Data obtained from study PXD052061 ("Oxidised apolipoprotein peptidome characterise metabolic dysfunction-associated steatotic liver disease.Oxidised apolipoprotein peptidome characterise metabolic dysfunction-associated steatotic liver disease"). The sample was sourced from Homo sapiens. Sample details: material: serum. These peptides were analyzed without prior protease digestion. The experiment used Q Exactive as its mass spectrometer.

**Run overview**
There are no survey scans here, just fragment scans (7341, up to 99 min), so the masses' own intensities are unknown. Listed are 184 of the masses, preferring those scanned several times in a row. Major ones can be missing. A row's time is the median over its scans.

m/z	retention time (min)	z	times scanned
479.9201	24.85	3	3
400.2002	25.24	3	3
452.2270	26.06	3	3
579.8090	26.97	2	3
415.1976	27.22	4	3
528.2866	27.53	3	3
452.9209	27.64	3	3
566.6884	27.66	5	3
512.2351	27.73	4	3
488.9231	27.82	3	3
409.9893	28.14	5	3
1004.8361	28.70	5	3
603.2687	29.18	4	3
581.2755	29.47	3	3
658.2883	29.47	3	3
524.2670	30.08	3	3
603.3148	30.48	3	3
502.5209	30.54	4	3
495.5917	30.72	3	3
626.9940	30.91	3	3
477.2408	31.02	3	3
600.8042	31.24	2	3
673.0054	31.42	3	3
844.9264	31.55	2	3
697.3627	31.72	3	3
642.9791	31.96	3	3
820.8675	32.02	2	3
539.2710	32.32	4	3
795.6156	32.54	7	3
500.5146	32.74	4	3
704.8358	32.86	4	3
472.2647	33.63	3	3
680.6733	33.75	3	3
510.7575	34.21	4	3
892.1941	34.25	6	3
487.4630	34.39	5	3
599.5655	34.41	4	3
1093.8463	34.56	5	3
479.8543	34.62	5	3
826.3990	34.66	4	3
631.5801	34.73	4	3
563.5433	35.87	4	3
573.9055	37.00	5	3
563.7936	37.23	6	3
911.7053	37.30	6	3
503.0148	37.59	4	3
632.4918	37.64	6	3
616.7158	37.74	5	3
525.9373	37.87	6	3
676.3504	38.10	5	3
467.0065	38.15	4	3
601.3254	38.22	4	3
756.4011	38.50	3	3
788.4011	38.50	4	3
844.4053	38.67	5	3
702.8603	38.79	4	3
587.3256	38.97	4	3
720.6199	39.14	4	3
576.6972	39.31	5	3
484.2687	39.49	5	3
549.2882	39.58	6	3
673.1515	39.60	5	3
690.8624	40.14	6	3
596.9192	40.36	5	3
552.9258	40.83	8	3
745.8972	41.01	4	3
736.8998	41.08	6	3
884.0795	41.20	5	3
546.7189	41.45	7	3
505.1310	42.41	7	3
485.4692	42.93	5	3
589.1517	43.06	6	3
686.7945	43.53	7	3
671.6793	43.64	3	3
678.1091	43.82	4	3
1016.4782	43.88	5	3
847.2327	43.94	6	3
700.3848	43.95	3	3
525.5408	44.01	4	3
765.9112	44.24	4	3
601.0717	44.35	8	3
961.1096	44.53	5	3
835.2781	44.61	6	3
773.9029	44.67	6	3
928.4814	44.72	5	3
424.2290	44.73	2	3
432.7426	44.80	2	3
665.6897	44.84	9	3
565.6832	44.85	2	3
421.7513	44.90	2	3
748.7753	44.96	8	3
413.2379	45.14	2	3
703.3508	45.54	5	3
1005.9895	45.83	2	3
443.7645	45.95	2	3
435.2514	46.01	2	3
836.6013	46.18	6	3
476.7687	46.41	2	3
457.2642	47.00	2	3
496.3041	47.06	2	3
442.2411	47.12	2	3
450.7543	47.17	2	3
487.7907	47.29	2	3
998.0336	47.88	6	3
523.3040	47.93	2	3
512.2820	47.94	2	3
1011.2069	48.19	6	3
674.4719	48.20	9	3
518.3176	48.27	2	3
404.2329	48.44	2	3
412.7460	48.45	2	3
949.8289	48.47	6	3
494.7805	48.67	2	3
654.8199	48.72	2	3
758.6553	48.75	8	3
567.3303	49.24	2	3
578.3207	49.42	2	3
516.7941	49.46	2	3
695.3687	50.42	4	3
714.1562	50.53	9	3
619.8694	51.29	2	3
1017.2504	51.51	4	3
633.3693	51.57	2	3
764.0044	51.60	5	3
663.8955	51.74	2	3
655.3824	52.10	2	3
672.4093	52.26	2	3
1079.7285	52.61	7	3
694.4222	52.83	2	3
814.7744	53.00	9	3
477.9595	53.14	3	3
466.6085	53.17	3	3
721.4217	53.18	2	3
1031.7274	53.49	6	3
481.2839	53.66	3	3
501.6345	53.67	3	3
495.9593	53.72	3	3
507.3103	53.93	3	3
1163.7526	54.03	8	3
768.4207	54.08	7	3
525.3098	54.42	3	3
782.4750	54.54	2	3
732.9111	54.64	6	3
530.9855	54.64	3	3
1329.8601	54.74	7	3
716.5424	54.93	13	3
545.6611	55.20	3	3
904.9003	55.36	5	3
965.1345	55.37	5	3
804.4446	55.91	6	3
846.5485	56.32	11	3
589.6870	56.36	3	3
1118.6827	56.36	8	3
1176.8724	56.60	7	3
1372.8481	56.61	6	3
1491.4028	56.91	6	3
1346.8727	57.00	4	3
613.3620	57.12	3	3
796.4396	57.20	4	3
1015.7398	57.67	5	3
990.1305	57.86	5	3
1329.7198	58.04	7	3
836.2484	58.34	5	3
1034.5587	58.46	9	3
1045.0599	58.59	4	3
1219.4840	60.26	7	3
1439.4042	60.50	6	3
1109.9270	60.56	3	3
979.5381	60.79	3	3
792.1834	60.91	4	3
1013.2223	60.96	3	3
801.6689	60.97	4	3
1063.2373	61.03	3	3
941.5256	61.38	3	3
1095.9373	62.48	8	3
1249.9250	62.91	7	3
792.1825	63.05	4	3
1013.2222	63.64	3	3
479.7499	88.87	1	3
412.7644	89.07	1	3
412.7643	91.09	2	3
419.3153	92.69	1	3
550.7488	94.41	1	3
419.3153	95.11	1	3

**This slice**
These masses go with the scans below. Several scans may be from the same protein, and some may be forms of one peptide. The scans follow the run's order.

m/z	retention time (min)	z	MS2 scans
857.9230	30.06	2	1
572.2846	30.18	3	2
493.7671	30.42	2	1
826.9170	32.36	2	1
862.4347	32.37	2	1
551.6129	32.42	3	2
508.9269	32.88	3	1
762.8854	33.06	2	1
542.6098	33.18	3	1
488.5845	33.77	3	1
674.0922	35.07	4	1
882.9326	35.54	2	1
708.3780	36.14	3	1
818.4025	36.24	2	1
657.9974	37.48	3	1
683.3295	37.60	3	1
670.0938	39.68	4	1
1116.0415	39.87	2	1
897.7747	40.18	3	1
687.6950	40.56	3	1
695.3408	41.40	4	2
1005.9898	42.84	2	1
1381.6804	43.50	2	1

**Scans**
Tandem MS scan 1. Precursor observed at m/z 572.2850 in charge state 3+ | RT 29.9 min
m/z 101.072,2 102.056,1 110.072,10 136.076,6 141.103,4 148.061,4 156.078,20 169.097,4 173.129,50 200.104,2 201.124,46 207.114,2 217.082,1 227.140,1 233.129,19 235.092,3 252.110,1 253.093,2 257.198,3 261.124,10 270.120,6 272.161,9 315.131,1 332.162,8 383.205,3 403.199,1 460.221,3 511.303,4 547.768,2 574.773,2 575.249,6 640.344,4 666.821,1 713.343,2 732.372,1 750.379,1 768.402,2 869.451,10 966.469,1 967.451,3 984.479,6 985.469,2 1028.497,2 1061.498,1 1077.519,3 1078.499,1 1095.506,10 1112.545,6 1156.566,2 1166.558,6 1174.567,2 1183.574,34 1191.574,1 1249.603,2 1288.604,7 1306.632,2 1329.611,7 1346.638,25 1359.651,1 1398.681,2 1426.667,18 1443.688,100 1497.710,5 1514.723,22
Matches:
- SLAPYAQDTQEKLNH (0.99)
Protein: Apolipoprotein A-IV (APOA4, P06727)
Peak annotations:
156.078 y1
270.120 y2
383.205 y3
511.303 y4
640.344 y5
768.402 y6
869.451 y7
984.479 y8
1112.545 y9
1183.574 y10
1346.638 y11
1443.688 y12
1514.723 y13
201.124 b2
272.161 b3
666.821 b12^2
252.110 y2-H2O
253.093 y2-NH3
966.469 y8-H2O
967.451 y8-NH3
1095.506 y9-NH3
547.768 y9-H2O^2
1166.558 y10-NH3
1329.611 y11-NH3
1426.667 y12-NH3
713.343 y12-H2O^2
1497.710 y13-NH3
173.129 a2
141.103 int(AP-CO)
169.097 int(AP)
200.104 int(AQ)
217.082 int(DT)
233.129 int(PY-CO)
261.124 int(PY)
315.131 int(AQD)
332.162 int(APY)
403.199 int(APYA)
460.221 int(PYAQ)
575.249 int(PYAQD)
101.072 imm(Q)
102.056 imm(E)
110.072 imm(H)
136.076 imm(Y)

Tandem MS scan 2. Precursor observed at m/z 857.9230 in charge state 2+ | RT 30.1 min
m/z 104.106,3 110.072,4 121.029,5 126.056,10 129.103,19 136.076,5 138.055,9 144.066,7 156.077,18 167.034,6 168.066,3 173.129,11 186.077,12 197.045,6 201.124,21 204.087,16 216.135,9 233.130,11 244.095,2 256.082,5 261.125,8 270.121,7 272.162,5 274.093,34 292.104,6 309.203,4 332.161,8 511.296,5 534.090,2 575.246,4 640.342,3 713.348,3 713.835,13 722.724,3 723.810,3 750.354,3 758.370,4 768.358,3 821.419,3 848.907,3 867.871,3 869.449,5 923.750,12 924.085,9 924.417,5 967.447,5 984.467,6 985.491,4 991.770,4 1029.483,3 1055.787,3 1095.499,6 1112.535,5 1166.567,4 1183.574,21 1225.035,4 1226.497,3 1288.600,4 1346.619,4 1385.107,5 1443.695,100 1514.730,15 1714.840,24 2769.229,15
The same neutral mass as scan 1, in a different charge state and at about the same time. The peaks in common include scan 1's y5, y7, y8, y9, y10, y11, y12 and y13.
Matches:
- SLAPYAQDTQEKLNH (0.99)
Protein: Apolipoprotein A-IV (APOA4, P06727)
Peak annotations:
156.077 y1
270.121 y2
511.296 y4
640.342 y5
869.449 y7
984.467 y8
1112.535 y9
1183.574 y10
1346.619 y11
1443.695 y12
1514.730 y13
201.124 b2
272.162 b3
967.447 y8-NH3
1095.499 y9-NH3
713.835 y12-NH3^2
173.129 a2
1714.840 precursor
233.130 int(PY-CO)
244.095 int(QD)
261.125 int(PY)
332.161 int(APY)
575.246 int(PYAQD)
110.072 imm(H)
136.076 imm(Y)

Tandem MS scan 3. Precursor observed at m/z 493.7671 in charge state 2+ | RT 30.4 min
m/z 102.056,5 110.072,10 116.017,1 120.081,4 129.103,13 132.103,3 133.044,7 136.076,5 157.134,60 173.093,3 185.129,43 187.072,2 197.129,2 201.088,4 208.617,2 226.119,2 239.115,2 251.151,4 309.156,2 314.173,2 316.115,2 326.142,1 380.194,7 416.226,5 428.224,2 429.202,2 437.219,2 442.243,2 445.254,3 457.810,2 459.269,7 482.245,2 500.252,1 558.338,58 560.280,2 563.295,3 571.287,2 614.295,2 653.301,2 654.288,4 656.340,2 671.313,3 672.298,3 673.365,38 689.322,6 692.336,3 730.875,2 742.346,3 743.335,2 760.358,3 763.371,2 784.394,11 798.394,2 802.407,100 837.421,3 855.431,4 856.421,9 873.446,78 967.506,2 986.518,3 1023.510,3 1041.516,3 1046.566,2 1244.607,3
Matches:
- LAEDVRGNL (0.95)
Protein: Apolipoprotein A-IV (APOA4, P06727)
Peak annotations:
132.103 y1
459.269 y4
558.338 y5
673.365 y6
802.407 y7
873.446 y8
185.129 b2
314.173 b3
429.202 b4
855.431 b8
428.224 b8^2
442.243 y4-NH3
656.340 y6-NH3
784.394 y7-H2O
856.421 y8-NH3
837.421 b8-H2O
157.134 a2
173.093 int(AE-CO)
201.088 int(AE)
316.115 int(AED)
102.056 imm(E)

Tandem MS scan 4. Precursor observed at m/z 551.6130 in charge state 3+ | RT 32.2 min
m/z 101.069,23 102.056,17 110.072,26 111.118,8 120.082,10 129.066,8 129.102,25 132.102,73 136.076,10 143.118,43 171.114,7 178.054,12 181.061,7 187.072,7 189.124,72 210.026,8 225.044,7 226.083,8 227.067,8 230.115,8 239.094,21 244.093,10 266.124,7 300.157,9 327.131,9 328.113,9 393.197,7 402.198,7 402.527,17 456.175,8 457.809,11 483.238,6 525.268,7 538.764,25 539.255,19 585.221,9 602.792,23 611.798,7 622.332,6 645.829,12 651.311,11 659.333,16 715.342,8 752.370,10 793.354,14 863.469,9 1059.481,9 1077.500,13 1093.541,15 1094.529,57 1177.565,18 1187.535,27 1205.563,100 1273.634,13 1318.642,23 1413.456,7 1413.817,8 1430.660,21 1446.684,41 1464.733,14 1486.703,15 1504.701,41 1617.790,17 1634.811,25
Matches:
- QDTQEKLNHQLEGL (0.90)
Protein: Apolipoprotein A-IV (APOA4, P06727)
Peak annotations:
132.102 y1
189.124 y2
244.093 b2
1094.529 b9
611.798 b10^2
1464.733 b12
171.114 y2-H2O
300.157 y3-H2O
226.083 b2-H2O
227.067 b2-NH3
327.131 b3-H2O
328.113 b3-NH3
456.175 b4-NH3
585.221 b5-NH3
1077.500 b9-NH3
538.764 b9-H2O^2
539.255 b9-NH3^2
1205.563 b10-NH3
602.792 b10-H2O^2
1318.642 b11-NH3
659.333 b11-H2O^2
1504.701 b13-NH3
752.370 b13-H2O^2
101.069 a1
187.072 int(EG)
230.115 int(TQ)
266.124 int(HQ)
102.056 imm(E)
110.072 imm(H)

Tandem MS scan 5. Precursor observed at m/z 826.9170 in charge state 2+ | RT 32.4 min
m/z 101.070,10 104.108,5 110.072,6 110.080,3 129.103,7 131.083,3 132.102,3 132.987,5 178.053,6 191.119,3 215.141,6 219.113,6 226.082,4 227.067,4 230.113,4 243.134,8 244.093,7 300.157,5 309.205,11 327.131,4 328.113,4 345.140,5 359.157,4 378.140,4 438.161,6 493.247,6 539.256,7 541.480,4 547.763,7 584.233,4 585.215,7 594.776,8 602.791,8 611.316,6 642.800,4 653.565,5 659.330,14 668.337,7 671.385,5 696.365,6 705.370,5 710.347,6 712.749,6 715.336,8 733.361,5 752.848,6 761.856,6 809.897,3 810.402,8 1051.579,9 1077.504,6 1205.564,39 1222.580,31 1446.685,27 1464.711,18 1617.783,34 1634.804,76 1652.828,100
The same neutral mass as scan 4, in a different charge state and at about the same time. Shared peaks include that scan's b2, b12 and y1.
Matches:
- QDTQEKLNHQLEGL (0.99)
Protein: Apolipoprotein A-IV (APOA4, P06727)
Peak annotations:
132.102 y1
696.365 y6
810.402 y7
1051.579 y9
705.370 y12^2
244.093 b2
345.140 b3
547.763 b9^2
1222.580 b10
668.337 b11^2
1464.711 b12
300.157 y3-H2O
226.082 b2-H2O
227.067 b2-NH3
327.131 b3-H2O
328.113 b3-NH3
584.233 b5-H2O
585.215 b5-NH3
1077.504 b9-NH3
539.256 b9-NH3^2
1205.564 b10-NH3
602.791 b10-H2O^2
659.330 b11-H2O^2
1446.685 b12-H2O
752.848 b13-NH3^2
101.070 a1
1652.828 precursor
215.141 int(LE-CO)
230.113 int(TQ)
243.134 int(LE)
359.157 int(TQE)
110.072 imm(H)

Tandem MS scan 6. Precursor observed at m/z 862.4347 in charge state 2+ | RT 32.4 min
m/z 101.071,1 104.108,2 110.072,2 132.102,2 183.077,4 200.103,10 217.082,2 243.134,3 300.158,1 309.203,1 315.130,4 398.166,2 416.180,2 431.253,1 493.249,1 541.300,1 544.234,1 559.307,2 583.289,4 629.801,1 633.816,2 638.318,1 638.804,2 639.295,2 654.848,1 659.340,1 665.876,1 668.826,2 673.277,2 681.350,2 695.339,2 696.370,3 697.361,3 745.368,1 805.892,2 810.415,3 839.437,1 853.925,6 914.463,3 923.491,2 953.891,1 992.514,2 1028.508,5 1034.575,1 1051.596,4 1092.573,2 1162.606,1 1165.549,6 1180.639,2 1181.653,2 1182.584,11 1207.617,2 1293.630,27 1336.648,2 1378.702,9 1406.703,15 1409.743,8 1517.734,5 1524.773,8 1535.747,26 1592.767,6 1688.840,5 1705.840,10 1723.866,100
Relative to scan 5, this peptide measures about 71.04 Da heavier. Shared peaks include scan 5's y1, y6, y7 and y9. Shifted by that mass, divided by the ion's charge: that scan's b2 to 315.130 (b3 here), b3 to 416.180 (b4 here), b9^2 to 583.289 (b10^2 here), b10 to 1293.630 (b11 here), b12 to 1535.747 (b13 here).
Matches:
- AQDTQEKLNHQLEGL (0.99)
Protein: Apolipoprotein A-IV (APOA4, P06727)
Peak annotations:
132.102 y1
431.253 y4
559.307 y5
696.370 y6
810.415 y7
923.491 y8
1051.596 y9
1180.639 y10
654.848 y11^2
1409.743 y12
1524.773 y13
200.103 b2
315.130 b3
416.180 b4
544.234 b5
673.277 b6
914.463 b8
1028.508 b9
1165.549 b10
583.289 b10^2
1293.630 b11
1406.703 b12
1535.747 b13
1592.767 b14
300.158 y3-H2O
541.300 y5-H2O
1034.575 y9-NH3
1162.606 y10-H2O
183.077 b2-NH3
398.166 b4-H2O
638.318 b11-H2O^2
638.804 b11-NH3^2
695.339 b12-NH3^2
1517.734 b13-H2O
1378.702 a12
853.925 precursor-NH3^2
1723.866 precursor
217.082 int(DT)
243.134 int(LE)
493.249 int(LNHQ)
101.071 imm(Q)
110.072 imm(H)

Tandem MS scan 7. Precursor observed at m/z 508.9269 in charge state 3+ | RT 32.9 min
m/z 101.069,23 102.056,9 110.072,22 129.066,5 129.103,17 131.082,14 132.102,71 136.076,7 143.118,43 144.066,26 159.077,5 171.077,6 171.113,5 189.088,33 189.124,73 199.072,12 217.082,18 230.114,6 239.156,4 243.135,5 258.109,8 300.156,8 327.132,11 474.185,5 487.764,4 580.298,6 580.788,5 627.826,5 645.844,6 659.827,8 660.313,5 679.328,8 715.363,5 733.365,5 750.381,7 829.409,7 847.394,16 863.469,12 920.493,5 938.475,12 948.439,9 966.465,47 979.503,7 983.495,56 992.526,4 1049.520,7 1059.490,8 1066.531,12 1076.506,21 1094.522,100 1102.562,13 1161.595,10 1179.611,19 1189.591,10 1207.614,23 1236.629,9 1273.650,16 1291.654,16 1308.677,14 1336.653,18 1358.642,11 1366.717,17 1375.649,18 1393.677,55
Relative to scan 4, this peptide measures about 128.06 Da lighter. Shared peaks include that scan's y1 and y2. Moved by the same mass: scan 4's b9 to 966.465 (b8 here), b12 to 1336.653 (b11 here).
Matches:
- DTQEKLNHQLEGL (0.99)
Protein: Apolipoprotein A-IV (APOA4, P06727)
Peak annotations:
132.102 y1
189.124 y2
217.082 b2
474.185 b4
715.363 b6
829.409 b7
966.465 b8
1094.522 b9
1207.614 b10
1336.653 b11
1393.677 b12
171.113 y2-H2O
300.156 y3-H2O
1291.654 y11-NH3
645.844 y11-H2O^2
199.072 b2-H2O
327.132 b3-H2O
1076.506 b9-H2O
1189.591 b10-H2O
659.827 b11-H2O^2
660.313 b11-NH3^2
189.088 a2
938.475 a8
1066.531 a9
1179.611 a10
230.114 int(TQ)
243.135 int(LE)
258.109 int(QE)
102.056 imm(E)
110.072 imm(H)

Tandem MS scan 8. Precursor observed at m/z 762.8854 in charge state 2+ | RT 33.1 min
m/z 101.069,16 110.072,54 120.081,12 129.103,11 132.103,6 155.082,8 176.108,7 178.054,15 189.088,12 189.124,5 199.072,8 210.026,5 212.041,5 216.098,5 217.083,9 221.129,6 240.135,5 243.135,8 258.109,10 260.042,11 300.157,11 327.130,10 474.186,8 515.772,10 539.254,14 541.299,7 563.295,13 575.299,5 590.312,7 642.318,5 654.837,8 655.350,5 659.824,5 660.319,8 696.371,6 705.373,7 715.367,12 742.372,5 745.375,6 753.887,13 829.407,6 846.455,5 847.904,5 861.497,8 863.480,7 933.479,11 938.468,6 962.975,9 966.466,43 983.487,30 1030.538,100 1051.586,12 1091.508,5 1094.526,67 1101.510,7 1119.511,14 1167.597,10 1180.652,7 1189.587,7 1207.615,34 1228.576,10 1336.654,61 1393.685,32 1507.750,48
The same neutral mass as scan 7, at another charge and at about the same time. Shared peaks include scan 7's b7, b8, b9, b10, b11, b12, y1 and y2.
Matches:
- DTQEKLNHQLEGL (0.99)
Protein: Apolipoprotein A-IV (APOA4, P06727)
Peak annotations:
132.103 y1
189.124 y2
696.371 y6
1051.586 y9
1180.652 y10
705.373 y12^2
217.083 b2
474.186 b4
715.367 b6
829.407 b7
966.466 b8
1094.526 b9
1207.615 b10
1336.654 b11
1393.685 b12
300.157 y3-H2O
541.299 y5-H2O
199.072 b2-H2O
327.130 b3-H2O
539.254 b9-NH3^2
1189.587 b10-H2O
659.824 b11-H2O^2
660.319 b11-NH3^2
189.088 a2
938.468 a8
753.887 precursor-H2O^2
243.135 int(LE)
258.109 int(QE)
110.072 imm(H)

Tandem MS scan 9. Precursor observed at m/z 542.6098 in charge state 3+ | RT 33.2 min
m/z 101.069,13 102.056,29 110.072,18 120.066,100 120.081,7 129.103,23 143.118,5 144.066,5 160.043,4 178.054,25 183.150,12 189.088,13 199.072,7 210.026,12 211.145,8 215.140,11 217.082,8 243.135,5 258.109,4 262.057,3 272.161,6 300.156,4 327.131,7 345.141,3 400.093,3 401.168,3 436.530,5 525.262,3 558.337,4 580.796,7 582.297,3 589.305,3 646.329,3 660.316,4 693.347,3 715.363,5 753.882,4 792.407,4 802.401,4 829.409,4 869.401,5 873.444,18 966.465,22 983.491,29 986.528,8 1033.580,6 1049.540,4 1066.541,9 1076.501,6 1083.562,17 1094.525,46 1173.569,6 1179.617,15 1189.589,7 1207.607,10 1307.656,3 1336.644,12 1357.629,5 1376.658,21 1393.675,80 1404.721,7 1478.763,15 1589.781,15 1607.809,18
Compared with scan 7, the neutral mass is about 101.05 Da heavier. Shared peaks include scan 7's b2, b6, b7, b8, b9, b10, b11 and b12.
Matches:
- DTQEKLNHQLEGLT (0.99)
Protein: Apolipoprotein A-IV (APOA4, P06727)
Peak annotations:
120.066 y1
217.082 b2
345.141 b3
715.363 b6
829.409 b7
966.465 b8
1094.525 b9
1207.607 b10
1336.644 b11
1393.675 b12
753.882 b13^2
102.056 y1-H2O
215.140 y2-H2O
272.161 y3-H2O
199.072 b2-H2O
327.131 b3-H2O
1189.589 b10-H2O
660.316 b11-NH3^2
1376.658 b12-NH3
189.088 a2
1179.617 a10
243.135 int(LE)
258.109 int(QE)
300.156 int(LEG)
110.072 imm(H)

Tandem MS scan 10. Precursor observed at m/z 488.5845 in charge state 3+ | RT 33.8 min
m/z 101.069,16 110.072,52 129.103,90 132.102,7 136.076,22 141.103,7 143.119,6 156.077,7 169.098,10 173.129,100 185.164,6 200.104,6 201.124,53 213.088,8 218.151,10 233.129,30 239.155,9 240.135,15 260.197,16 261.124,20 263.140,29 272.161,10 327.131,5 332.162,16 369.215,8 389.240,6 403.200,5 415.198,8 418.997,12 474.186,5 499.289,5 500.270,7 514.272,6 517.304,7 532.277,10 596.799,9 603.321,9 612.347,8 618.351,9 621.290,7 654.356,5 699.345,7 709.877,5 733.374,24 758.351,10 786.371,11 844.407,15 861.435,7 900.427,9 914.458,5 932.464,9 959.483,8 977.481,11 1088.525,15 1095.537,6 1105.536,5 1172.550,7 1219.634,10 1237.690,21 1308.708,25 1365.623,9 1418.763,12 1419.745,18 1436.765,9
Relative to scan 2, this peptide measures about 251.10 Da lighter. Recurring here: that scan's b2 and b3. Shifted by that mass: that scan's y4 to 260.197 (y2 here), y5 to 389.240 (y3 here), y7 to 618.351 (y5 here), y8 to 733.374 (y6 here), y9 to 861.435 (y7 here).
Matches:
- SLAPYAQDTQEKL (0.99)
Protein: Apolipoprotein A-IV (APOA4, P06727)
Peak annotations:
132.102 y1
260.197 y2
389.240 y3
517.304 y4
618.351 y5
733.374 y6
861.435 y7
932.464 y8
1095.537 y9
596.799 y10^2
201.124 b2
272.161 b3
369.215 b4
532.277 b5
603.321 b6
499.289 y4-H2O
500.270 y4-NH3
844.407 y7-NH3
914.458 y8-H2O
514.272 b5-H2O
173.129 a2
332.162 int(APY)
403.200 int(APYA)
474.186 int(DTQE)
136.076 imm(Y)

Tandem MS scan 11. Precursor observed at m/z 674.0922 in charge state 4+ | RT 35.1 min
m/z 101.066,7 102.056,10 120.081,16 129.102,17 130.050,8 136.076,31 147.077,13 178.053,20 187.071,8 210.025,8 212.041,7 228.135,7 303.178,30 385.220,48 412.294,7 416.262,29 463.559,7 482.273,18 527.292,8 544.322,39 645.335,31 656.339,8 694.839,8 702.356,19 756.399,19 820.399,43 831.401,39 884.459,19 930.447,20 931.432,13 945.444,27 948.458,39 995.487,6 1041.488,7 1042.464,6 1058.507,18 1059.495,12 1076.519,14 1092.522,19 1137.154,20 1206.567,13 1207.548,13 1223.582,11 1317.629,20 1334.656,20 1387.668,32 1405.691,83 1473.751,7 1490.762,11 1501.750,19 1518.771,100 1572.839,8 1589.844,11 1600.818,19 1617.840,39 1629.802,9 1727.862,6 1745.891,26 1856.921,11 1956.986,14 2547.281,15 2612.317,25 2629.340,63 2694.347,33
Matches:
- RVEPYGENFNKALVQQM(ox)EQLRQ (0.99)
Protein: Apolipoprotein A-IV (APOA4, P06727)
Peak annotations:
147.077 y1
303.178 y2
416.262 y3
544.322 y4
820.399 y6
948.458 y7
1076.519 y8
385.220 b3
482.273 b4
645.335 b5
702.356 b6
831.401 b7
945.444 b8
1334.656 b11
1405.691 b12
1518.771 b13
1617.840 b14
1745.891 b15
2547.281 b21
130.050 y1-NH3
527.292 y4-NH3
656.339 y5-NH3
756.399 y6-CH4SO
884.459 y7-CH4SO
930.447 y7-H2O
931.432 y7-NH3
1058.507 y8-H2O
1059.495 y8-NH3
1317.629 b11-NH3
1387.668 b12-H2O
694.839 b12-NH3^2
1501.750 b13-NH3
1600.818 b14-NH3
1856.921 b16-NH3
1956.986 b17-CH4SO
1589.844 a14
187.071 int(GE)
228.135 int(VQ)
412.294 int(KALV)
102.056 imm(E)
120.081 imm(F)
136.076 imm(Y)

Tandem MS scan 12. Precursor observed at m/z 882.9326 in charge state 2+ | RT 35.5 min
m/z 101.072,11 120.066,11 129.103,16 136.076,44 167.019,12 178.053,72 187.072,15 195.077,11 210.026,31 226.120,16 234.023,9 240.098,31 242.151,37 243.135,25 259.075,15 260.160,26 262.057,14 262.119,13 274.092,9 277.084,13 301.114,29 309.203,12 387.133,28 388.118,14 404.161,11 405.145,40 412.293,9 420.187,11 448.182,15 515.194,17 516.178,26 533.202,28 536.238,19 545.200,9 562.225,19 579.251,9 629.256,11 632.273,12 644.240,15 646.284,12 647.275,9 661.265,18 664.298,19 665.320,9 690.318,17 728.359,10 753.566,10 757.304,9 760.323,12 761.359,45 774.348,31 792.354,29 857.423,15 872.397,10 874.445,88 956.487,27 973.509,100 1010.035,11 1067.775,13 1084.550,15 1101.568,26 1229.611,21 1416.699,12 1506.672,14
Matches:
- GENFNKALVQQM(ox)EQL (0.99)
Protein: Apolipoprotein A-IV (APOA4, P06727)
Peak annotations:
260.160 y2
536.238 y4
664.298 y5
792.354 y6
187.072 b2
301.114 b3
448.182 b4
562.225 b5
690.318 b6
761.359 b7
874.445 b8
973.509 b9
1101.568 b10
242.151 y2-H2O
243.135 y2-NH3
646.284 y5-H2O
647.275 y5-NH3
728.359 y6-CH4SO
774.348 y6-H2O
545.200 b5-NH3
956.487 b9-NH3
1084.550 b10-NH3
420.187 a4
259.075 int(M(ox)E-H2O)
262.119 int(NF)
277.084 int(M(ox)E)
387.133 int(QM(ox)E-H2O)
404.161 int(QQM(ox))
405.145 int(QM(ox)E)
412.293 int(KALV)
533.202 int(QQM(ox)E)
101.072 imm(Q)

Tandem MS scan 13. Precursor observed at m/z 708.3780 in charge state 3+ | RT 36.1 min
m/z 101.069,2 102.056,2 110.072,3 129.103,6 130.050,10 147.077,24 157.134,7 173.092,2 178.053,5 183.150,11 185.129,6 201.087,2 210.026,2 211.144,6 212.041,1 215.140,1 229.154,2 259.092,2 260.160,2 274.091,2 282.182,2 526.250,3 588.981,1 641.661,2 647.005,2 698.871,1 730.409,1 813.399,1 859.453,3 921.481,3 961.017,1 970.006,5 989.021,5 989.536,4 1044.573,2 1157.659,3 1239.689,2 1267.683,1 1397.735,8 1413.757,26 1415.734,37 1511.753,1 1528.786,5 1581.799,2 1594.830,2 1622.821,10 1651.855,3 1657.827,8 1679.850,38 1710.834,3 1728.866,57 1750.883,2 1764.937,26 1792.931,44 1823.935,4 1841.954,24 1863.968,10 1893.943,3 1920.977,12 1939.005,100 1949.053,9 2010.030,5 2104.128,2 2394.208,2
Compared with scan 3, the neutral mass is about 1136.59 Da heavier. The peaks in common include that scan's b2. Moved by the same mass: that scan's y7 to 1939.005 (y18 here), y8 to 2010.030 (y19 here).
Matches:
- LAPLAEDVRGNLRGNTEGLQ (0.90)
Protein: Apolipoprotein A-IV (APOA4, P06727)
Peak annotations:
147.077 y1
260.160 y2
1413.757 y13
1528.786 y14
1657.827 y15
1728.866 y16
1841.954 y17
921.481 y17^2
1939.005 y18
970.006 y18^2
647.005 y18^3
2010.030 y19
185.129 b2
282.182 b3
1863.968 b18
130.050 y1-NH3
698.871 y13-NH3^2
1511.753 y14-NH3
1823.935 y17-H2O
1920.977 y18-H2O
157.134 a2
173.092 int(AE-CO)
183.150 int(PL-CO)
201.087 int(AE)
211.144 int(PL)
526.250 int(PLAED)
102.056 imm(E)

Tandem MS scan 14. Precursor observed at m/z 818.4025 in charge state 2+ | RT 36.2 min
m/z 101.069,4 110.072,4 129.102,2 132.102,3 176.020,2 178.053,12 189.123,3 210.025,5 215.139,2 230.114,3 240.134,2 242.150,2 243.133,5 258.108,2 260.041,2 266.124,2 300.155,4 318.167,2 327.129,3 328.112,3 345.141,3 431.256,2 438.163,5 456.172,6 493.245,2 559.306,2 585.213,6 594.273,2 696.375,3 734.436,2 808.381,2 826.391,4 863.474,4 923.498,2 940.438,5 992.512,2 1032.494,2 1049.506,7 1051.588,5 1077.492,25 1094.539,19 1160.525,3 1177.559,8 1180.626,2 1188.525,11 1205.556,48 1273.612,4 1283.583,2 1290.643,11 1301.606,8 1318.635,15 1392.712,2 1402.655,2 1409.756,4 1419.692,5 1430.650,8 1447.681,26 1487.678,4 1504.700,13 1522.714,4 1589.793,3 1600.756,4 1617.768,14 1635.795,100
Compared with scan 4, the neutral mass is about 17.03 Da lighter. The peaks in common include that scan's y1 and y2. Shifted by that mass: scan 4's b9 to 1077.492, b12 to 1447.681.
Matches:
- (pyro)-QDTQEKLNHQLEGL (0.99)
Protein: Apolipoprotein A-IV (APOA4, P06727)
Peak annotations:
132.102 y1
189.123 y2
318.167 y3
431.256 y4
559.306 y5
696.375 y6
923.498 y8
1051.588 y9
1180.626 y10
1409.756 y12
328.112 b3
456.172 b4
585.213 b5
826.391 b7
940.438 b8
1077.492 b9
1205.556 b10
1318.635 b11
1447.681 b12
1504.700 b13
300.155 y3-H2O
1392.712 y12-NH3
438.163 b4-H2O
808.381 b7-H2O
1188.525 b10-NH3
594.273 b10-H2O^2
1301.606 b11-NH3
1430.650 b12-NH3
1487.678 b13-NH3
1049.506 a9
1177.559 a10
1290.643 a11
1419.692 a12
1635.795 precursor
215.139 int(LE-CO)
230.114 int(TQ)
242.150 int(QL)
243.133 int(LE)
258.108 int(QE)
266.124 int(HQ)
327.129 int(DTQ-H2O)
345.141 int(DTQ)
110.072 imm(H)

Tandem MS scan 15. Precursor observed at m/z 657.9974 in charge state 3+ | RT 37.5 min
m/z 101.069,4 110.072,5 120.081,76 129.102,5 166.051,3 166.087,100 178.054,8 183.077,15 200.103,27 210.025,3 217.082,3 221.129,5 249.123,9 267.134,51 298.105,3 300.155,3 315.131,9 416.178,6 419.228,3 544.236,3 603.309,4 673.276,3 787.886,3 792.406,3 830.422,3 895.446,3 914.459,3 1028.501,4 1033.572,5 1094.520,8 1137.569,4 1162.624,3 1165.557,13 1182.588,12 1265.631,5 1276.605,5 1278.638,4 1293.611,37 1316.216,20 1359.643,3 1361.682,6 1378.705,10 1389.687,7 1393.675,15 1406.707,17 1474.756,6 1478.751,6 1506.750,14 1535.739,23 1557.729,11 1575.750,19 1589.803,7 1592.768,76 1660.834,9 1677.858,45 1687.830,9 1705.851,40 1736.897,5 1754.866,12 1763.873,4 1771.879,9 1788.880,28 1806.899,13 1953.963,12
Against scan 6, this peptide measures about 248.12 Da heavier. Recurring here: scan 6's b6, b8, b9, b10, b11, b12, b13 and b14.
Matches:
- AQDTQEKLNHQLEGLTF (0.99)
Protein: Apolipoprotein A-IV (APOA4, P06727)
Peak annotations:
166.087 y1
267.134 y2
200.103 b2
315.131 b3
416.178 b4
544.236 b5
673.276 b6
914.459 b8
1028.501 b9
1165.557 b10
1293.611 b11
1406.707 b12
1535.739 b13
1592.768 b14
1705.851 b15
1806.899 b16
249.123 y2-H2O
419.228 y4-H2O
1754.866 y15-H2O
183.077 b2-NH3
298.105 b3-NH3
1389.687 b12-NH3
1575.750 b14-NH3
787.886 b14-H2O^2
1687.830 b15-H2O
1788.880 b16-H2O
895.446 b16-NH3^2
1137.569 a10
1265.631 a11
1378.705 a12
1677.858 a15
217.082 int(DT)
300.155 int(LEG)
110.072 imm(H)
120.081 imm(F)

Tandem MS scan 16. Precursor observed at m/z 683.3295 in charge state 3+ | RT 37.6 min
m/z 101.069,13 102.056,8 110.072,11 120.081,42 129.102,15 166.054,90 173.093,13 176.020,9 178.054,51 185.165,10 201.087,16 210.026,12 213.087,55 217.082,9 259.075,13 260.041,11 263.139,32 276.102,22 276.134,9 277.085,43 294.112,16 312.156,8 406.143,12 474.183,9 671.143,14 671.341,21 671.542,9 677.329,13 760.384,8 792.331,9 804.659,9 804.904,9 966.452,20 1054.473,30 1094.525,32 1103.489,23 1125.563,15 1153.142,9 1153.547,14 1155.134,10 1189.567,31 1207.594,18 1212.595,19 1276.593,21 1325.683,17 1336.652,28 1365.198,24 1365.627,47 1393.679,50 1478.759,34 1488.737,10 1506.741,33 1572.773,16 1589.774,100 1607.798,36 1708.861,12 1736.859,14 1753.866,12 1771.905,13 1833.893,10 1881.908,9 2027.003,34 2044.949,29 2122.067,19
Against scan 9, this peptide measures about 422.16 Da heavier. Recurring here: scan 9's b2, b9, b11 and b12.
Matches:
- DTQEKLNHQLEGLTFQM(ox) (0.99)
Protein: Apolipoprotein A-IV (APOA4, P06727)
Peak annotations:
166.054 y1
294.112 y2
217.082 b2
474.183 b4
1094.525 b9
1336.652 b11
1393.679 b12
1506.741 b13
1607.798 b14
276.102 y2-H2O
277.085 y2-NH3
1488.737 b13-H2O
1736.859 b15-H2O
1478.759 a13
677.329 precursor-H2O^3
276.134 int(FQ)
102.056 imm(E)
110.072 imm(H)
120.081 imm(F)

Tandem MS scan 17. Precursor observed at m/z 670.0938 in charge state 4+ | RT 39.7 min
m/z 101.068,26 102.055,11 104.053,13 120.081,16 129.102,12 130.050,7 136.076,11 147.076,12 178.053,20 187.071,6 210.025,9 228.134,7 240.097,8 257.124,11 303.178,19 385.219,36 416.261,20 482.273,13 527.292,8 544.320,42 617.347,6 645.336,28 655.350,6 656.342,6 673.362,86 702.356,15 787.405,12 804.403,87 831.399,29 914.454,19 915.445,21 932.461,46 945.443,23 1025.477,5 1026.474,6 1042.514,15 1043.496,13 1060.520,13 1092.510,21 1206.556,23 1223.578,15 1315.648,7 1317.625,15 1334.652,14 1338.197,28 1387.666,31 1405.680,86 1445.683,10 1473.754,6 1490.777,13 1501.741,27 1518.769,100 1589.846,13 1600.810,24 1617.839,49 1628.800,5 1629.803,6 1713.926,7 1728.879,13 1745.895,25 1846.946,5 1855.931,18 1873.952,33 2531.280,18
Compared with scan 11, this peptide measures about 15.99 Da lighter. Shared peaks include that scan's b12, b13, b14, b15, y1, y2, y3 and y4. Moved by the same mass: scan 11's b21 to 2531.280, y6 to 804.403, y7 to 932.461, y8 to 1060.520.
Matches:
- RVEPYGENFNKALVQQMEQLRQ (0.99)
Protein: Apolipoprotein A-IV (APOA4, P06727)
Peak annotations:
147.076 y1
303.178 y2
416.261 y3
544.320 y4
673.362 y5
804.403 y6
932.461 y7
1060.520 y8
1846.946 y15
385.219 b3
482.273 b4
645.336 b5
702.356 b6
831.399 b7
945.443 b8
1092.510 b9
1206.556 b10
1334.652 b11
1405.680 b12
1518.769 b13
1617.839 b14
1745.895 b15
1873.952 b16
2531.280 b21
130.050 y1-NH3
527.292 y4-NH3
655.350 y5-H2O
656.342 y5-NH3
914.454 y7-H2O
1042.514 y8-H2O
1043.496 y8-NH3
120.081 b2-NH3^2
1317.625 b11-NH3
1387.666 b12-H2O
1501.741 b13-NH3
1600.810 b14-NH3
1728.879 b15-NH3
1855.931 b16-H2O
1490.777 a13
1589.846 a14
187.071 int(GE)
228.134 int(VQ)
257.124 int(QQ)
102.055 imm(E)
104.053 imm(M)
136.076 imm(Y)

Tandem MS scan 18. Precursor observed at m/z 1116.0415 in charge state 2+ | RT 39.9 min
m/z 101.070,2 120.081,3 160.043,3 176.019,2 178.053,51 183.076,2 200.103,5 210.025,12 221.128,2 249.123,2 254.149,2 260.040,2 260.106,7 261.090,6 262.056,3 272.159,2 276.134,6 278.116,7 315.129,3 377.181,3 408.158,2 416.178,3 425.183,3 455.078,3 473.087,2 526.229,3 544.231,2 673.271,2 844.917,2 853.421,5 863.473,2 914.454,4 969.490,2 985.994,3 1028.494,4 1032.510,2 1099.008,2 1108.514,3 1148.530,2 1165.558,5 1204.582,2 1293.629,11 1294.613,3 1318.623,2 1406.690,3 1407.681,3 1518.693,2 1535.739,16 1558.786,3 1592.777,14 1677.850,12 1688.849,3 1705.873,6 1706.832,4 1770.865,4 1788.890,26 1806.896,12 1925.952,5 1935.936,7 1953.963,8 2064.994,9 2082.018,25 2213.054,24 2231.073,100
Against scan 15, the neutral mass is about 259.10 Da heavier. The peaks in common include that scan's b9, b10, b11, b12, b13, b14, b15 and b16. Shifted by that mass: that scan's y1 to 425.183 (y3 here), y2 to 526.229 (y4 here).
Matches:
- AQDTQEKLNHQLEGLTFQM (0.99)
Protein: Apolipoprotein A-IV (APOA4, P06727)
Peak annotations:
278.116 y2
425.183 y3
526.229 y4
1558.786 y13
200.103 b2
315.129 b3
416.178 b4
544.231 b5
673.271 b6
914.454 b8
1028.494 b9
1165.558 b10
1293.629 b11
1406.690 b12
1535.739 b13
1592.777 b14
1705.873 b15
853.421 b15^2
1806.896 b16
1953.963 b17
2082.018 b18
260.106 y2-H2O
261.090 y2-NH3
408.158 y3-NH3
183.076 b2-NH3
1148.530 b10-NH3
1518.693 b13-NH3
844.917 b15-NH3^2
1788.890 b16-H2O
1935.936 b17-H2O
2064.994 b18-NH3
1032.510 b18-H2O^2
1677.850 a15
2231.073 precursor
221.128 int(TF-CO)
249.123 int(TF)
254.149 int(GLT-H2O)
272.159 int(GLT)
276.134 int(FQ)
377.181 int(TFQ)
101.070 imm(Q)
120.081 imm(F)

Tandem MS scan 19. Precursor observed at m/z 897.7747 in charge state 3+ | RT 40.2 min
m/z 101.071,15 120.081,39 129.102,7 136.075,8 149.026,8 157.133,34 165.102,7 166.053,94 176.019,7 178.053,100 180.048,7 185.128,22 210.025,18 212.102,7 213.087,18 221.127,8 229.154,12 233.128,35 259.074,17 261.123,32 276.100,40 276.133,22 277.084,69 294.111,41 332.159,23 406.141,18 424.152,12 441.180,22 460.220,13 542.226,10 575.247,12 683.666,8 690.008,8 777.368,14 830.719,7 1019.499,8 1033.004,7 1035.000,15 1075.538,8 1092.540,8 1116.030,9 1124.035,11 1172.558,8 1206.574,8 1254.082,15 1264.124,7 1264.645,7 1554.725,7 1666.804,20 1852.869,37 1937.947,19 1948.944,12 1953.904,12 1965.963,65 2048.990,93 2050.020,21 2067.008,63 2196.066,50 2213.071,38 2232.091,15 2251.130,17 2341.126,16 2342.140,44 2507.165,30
Compared with scan 16, this peptide measures about 643.34 Da heavier. The peaks in common include that scan's y1 and y2. Shifted by that mass: that scan's b14 to 2251.130 (b20 here).
Matches:
- LAPYAQDTQEKLNHQLEGLTFQM(ox) (0.90)
Protein: Apolipoprotein A-IV (APOA4, P06727)
Peak annotations:
166.053 y1
294.111 y2
441.180 y3
542.226 y4
1124.035 y19^2
2507.165 y21
1254.082 y21^2
185.128 b2
1075.538 b19^2
2251.130 b20
276.100 y2-H2O
277.084 y2-NH3
424.152 y3-NH3
157.133 a2
332.159 int(APY)
460.220 int(PYAQ)
575.247 int(PYAQD)
101.071 imm(Q)
120.081 imm(F)
136.075 imm(Y)

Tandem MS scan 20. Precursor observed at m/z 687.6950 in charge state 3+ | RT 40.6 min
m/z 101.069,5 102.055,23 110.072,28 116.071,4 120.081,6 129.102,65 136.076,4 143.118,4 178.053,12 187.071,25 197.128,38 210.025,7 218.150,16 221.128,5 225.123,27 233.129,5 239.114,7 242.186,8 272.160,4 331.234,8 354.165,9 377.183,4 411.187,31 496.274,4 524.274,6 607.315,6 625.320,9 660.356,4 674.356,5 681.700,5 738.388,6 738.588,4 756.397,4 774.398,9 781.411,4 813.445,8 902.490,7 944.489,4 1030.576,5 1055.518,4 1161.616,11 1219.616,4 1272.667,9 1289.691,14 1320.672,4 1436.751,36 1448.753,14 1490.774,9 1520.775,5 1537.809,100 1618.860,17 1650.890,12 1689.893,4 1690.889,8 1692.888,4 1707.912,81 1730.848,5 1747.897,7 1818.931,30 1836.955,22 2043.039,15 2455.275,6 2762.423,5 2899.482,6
Matches:
- (pyro)-QLEGLTFQMKKNAEELKA (0.99)
Protein: Apolipoprotein A-IV (APOA4, P06727)
Peak annotations:
218.150 y2
331.234 y3
660.356 y6
774.398 y7
902.490 y8
1161.616 y10
1289.691 y11
1436.751 y12
1537.809 y13
1650.890 y14
1707.912 y15
1836.955 y16
225.123 b2
354.165 b3
411.187 b4
524.274 b5
625.320 b6
1730.848 b15
756.397 y7-H2O
1272.667 y11-NH3
1520.775 y13-NH3
1689.893 y15-H2O
1690.889 y15-NH3
1818.931 y16-H2O
607.315 b6-H2O
197.128 a2
496.274 a5
187.071 int(EG)
242.186 int(LK)
272.160 int(GLT)
377.183 int(TFQ)
102.055 imm(E)
120.081 imm(F)

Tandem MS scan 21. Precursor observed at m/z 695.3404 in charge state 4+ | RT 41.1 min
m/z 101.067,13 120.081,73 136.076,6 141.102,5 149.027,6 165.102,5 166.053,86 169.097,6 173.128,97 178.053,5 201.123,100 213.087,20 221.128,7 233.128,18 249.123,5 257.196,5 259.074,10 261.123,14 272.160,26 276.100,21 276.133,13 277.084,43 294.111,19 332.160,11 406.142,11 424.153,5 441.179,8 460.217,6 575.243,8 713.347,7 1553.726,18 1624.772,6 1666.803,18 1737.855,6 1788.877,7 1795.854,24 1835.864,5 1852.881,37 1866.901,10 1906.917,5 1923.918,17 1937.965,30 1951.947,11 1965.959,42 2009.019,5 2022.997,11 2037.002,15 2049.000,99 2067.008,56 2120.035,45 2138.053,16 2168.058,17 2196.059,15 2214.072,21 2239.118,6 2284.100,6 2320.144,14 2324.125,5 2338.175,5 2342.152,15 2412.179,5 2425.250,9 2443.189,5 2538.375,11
Against scan 19, this peptide measures about 87.03 Da heavier. Recurring here: scan 19's y1, y2 and y3. Moved by the same mass: scan 19's b2 to 272.160 (b3 here), b20 to 2338.175 (b21 here).
Matches:
- SLAPYAQDTQEKLNHQLEGLTFQM(ox) (0.90)
Protein: Apolipoprotein A-IV (APOA4, P06727)
Peak annotations:
166.053 y1
294.111 y2
441.179 y3
201.123 b2
272.160 b3
1937.965 b17
2067.008 b18
2338.175 b21
276.100 y2-H2O
277.084 y2-NH3
424.153 y3-NH3
2443.189 y21-CH4SO
2049.000 b18-H2O
2320.144 b21-H2O
173.128 a2
141.102 int(AP-CO)
169.097 int(AP)
221.128 int(TF-CO)
233.128 int(PY-CO)
249.123 int(TF)
261.123 int(PY)
276.133 int(FQ)
332.160 int(APY)
460.217 int(PYAQ)
575.243 int(PYAQD)
120.081 imm(F)
136.076 imm(Y)

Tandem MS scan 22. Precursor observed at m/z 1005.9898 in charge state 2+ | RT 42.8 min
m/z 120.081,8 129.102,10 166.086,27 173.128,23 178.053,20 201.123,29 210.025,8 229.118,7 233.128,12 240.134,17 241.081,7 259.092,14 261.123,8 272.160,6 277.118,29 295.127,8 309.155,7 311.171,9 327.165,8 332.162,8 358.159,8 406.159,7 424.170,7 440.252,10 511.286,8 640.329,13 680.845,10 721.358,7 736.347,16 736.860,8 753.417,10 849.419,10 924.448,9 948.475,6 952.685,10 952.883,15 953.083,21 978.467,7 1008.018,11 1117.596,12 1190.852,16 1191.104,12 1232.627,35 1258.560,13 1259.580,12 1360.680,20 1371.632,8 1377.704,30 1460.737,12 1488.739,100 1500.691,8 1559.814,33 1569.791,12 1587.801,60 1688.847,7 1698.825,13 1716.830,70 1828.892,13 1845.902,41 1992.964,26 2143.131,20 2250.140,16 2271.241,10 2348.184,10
Matches:
- (pyro)-QKSLAELGGHLDQQVEEF (0.99)
Protein: Apolipoprotein A-IV (APOA4, P06727)
Peak annotations:
166.086 y1
295.127 y2
424.170 y3
1258.560 y11
1500.691 y13
240.134 b2
327.165 b3
440.252 b4
511.286 b5
640.329 b6
753.417 b7
1117.596 b11
1232.627 b12
1360.680 b13
680.845 b13^2
1488.739 b14
1587.801 b15
1716.830 b16
1845.902 b17
277.118 y2-H2O
406.159 y3-H2O
309.155 b3-H2O
1569.791 b15-H2O
1698.825 b16-H2O
1460.737 a14
1559.814 a15
1688.847 a16
173.128 int(SL-CO)
201.123 int(SL)
229.118 int(LD)
241.081 int(EE-H2O)
259.092 int(EE)
272.160 int(SLA)
358.159 int(VEE)
120.081 imm(F)

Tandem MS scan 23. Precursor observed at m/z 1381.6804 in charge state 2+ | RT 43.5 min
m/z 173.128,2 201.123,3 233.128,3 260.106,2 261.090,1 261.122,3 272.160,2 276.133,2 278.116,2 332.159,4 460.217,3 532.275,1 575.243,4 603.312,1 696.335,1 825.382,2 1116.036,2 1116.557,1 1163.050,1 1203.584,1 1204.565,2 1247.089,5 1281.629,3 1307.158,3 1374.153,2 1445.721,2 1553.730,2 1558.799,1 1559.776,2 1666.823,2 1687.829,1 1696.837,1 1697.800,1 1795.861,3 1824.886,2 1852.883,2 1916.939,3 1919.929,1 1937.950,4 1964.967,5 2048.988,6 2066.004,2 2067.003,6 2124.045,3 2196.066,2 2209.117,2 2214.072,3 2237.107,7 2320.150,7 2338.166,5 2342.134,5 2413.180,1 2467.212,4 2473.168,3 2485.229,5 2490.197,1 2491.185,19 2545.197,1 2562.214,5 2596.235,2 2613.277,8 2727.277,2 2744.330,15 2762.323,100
Relative to scan 21, this peptide measures about 15.99 Da lighter. Shared peaks include scan 21's b2, b3, b17, b18 and b21.
Matches:
- SLAPYAQDTQEKLNHQLEGLTFQM (0.99)
Protein: Apolipoprotein A-IV (APOA4, P06727)
Peak annotations:
278.116 y2
696.335 y6
825.382 y7
1203.584 y10
1558.799 y13
1687.829 y14
1916.939 y16
1116.036 y19^2
2491.185 y21
2562.214 y22
1281.629 y22^2
201.123 b2
272.160 b3
532.275 b5
603.312 b6
1445.721 b13
1559.776 b14
1696.837 b15
1824.886 b16
1937.950 b17
2067.003 b18
2124.045 b19
2237.107 b20
2338.166 b21
2485.229 b22
2613.277 b23
1307.158 b23^2
260.106 y2-H2O
261.090 y2-NH3
2214.072 y19-NH3
2473.168 y21-H2O
2545.197 y22-NH3
1919.929 b17-H2O
2048.988 b18-H2O
2320.150 b21-H2O
2467.212 b22-H2O
2596.235 b23-NH3
173.128 a2
2209.117 a20
2762.323 precursor
233.128 int(PY-CO)
261.122 int(PY)
276.133 int(FQ)
332.159 int(APY)
460.217 int(PYAQ)
575.243 int(PYAQD)

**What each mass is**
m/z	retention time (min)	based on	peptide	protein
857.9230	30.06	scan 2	SLAPYAQDTQEKLNH	APOA4
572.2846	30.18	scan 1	SLAPYAQDTQEKLNH	APOA4
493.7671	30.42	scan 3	LAEDVRGNL	APOA4
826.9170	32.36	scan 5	QDTQEKLNHQLEGL	APOA4
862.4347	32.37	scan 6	AQDTQEKLNHQLEGL	APOA4
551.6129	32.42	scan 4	QDTQEKLNHQLEGL	APOA4
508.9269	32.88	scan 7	DTQEKLNHQLEGL	APOA4
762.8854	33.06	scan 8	DTQEKLNHQLEGL	APOA4
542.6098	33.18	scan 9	DTQEKLNHQLEGLT	APOA4
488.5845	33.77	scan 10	SLAPYAQDTQEKL	APOA4
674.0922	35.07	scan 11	RVEPYGENFNKALVQQM(ox)EQLRQ	APOA4
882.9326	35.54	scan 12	GENFNKALVQQM(ox)EQL	APOA4
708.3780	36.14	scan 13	LAPLAEDVRGNLRGNTEGLQ	APOA4
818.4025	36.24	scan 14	(pyro)-QDTQEKLNHQLEGL	APOA4
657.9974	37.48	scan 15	AQDTQEKLNHQLEGLTF	APOA4
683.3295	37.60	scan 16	DTQEKLNHQLEGLTFQM(ox)	APOA4
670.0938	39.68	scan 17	RVEPYGENFNKALVQQMEQLRQ	APOA4
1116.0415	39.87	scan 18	AQDTQEKLNHQLEGLTFQM	APOA4
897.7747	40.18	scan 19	LAPYAQDTQEKLNHQLEGLTFQM(ox)	APOA4
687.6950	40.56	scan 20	(pyro)-QLEGLTFQMKKNAEELKA	APOA4
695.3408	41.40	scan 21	SLAPYAQDTQEKLNHQLEGLTFQM(ox)	APOA4
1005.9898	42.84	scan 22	(pyro)-QKSLAELGGHLDQQVEEF	APOA4
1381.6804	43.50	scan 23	SLAPYAQDTQEKLNHQLEGLTFQM	APOA4

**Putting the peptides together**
- Scans 1, 2, 3, 4, 5, 6, 7, 8, 9, 10, 11, 12, 13, 14, 15, 16, 17, 18, 19, 20, 21, 22 and 23: 17 peptides of Apolipoprotein A-IV (APOA4, P06727). These scans cover residues 222-254, 267-303 and 306-327 of its 396 residues.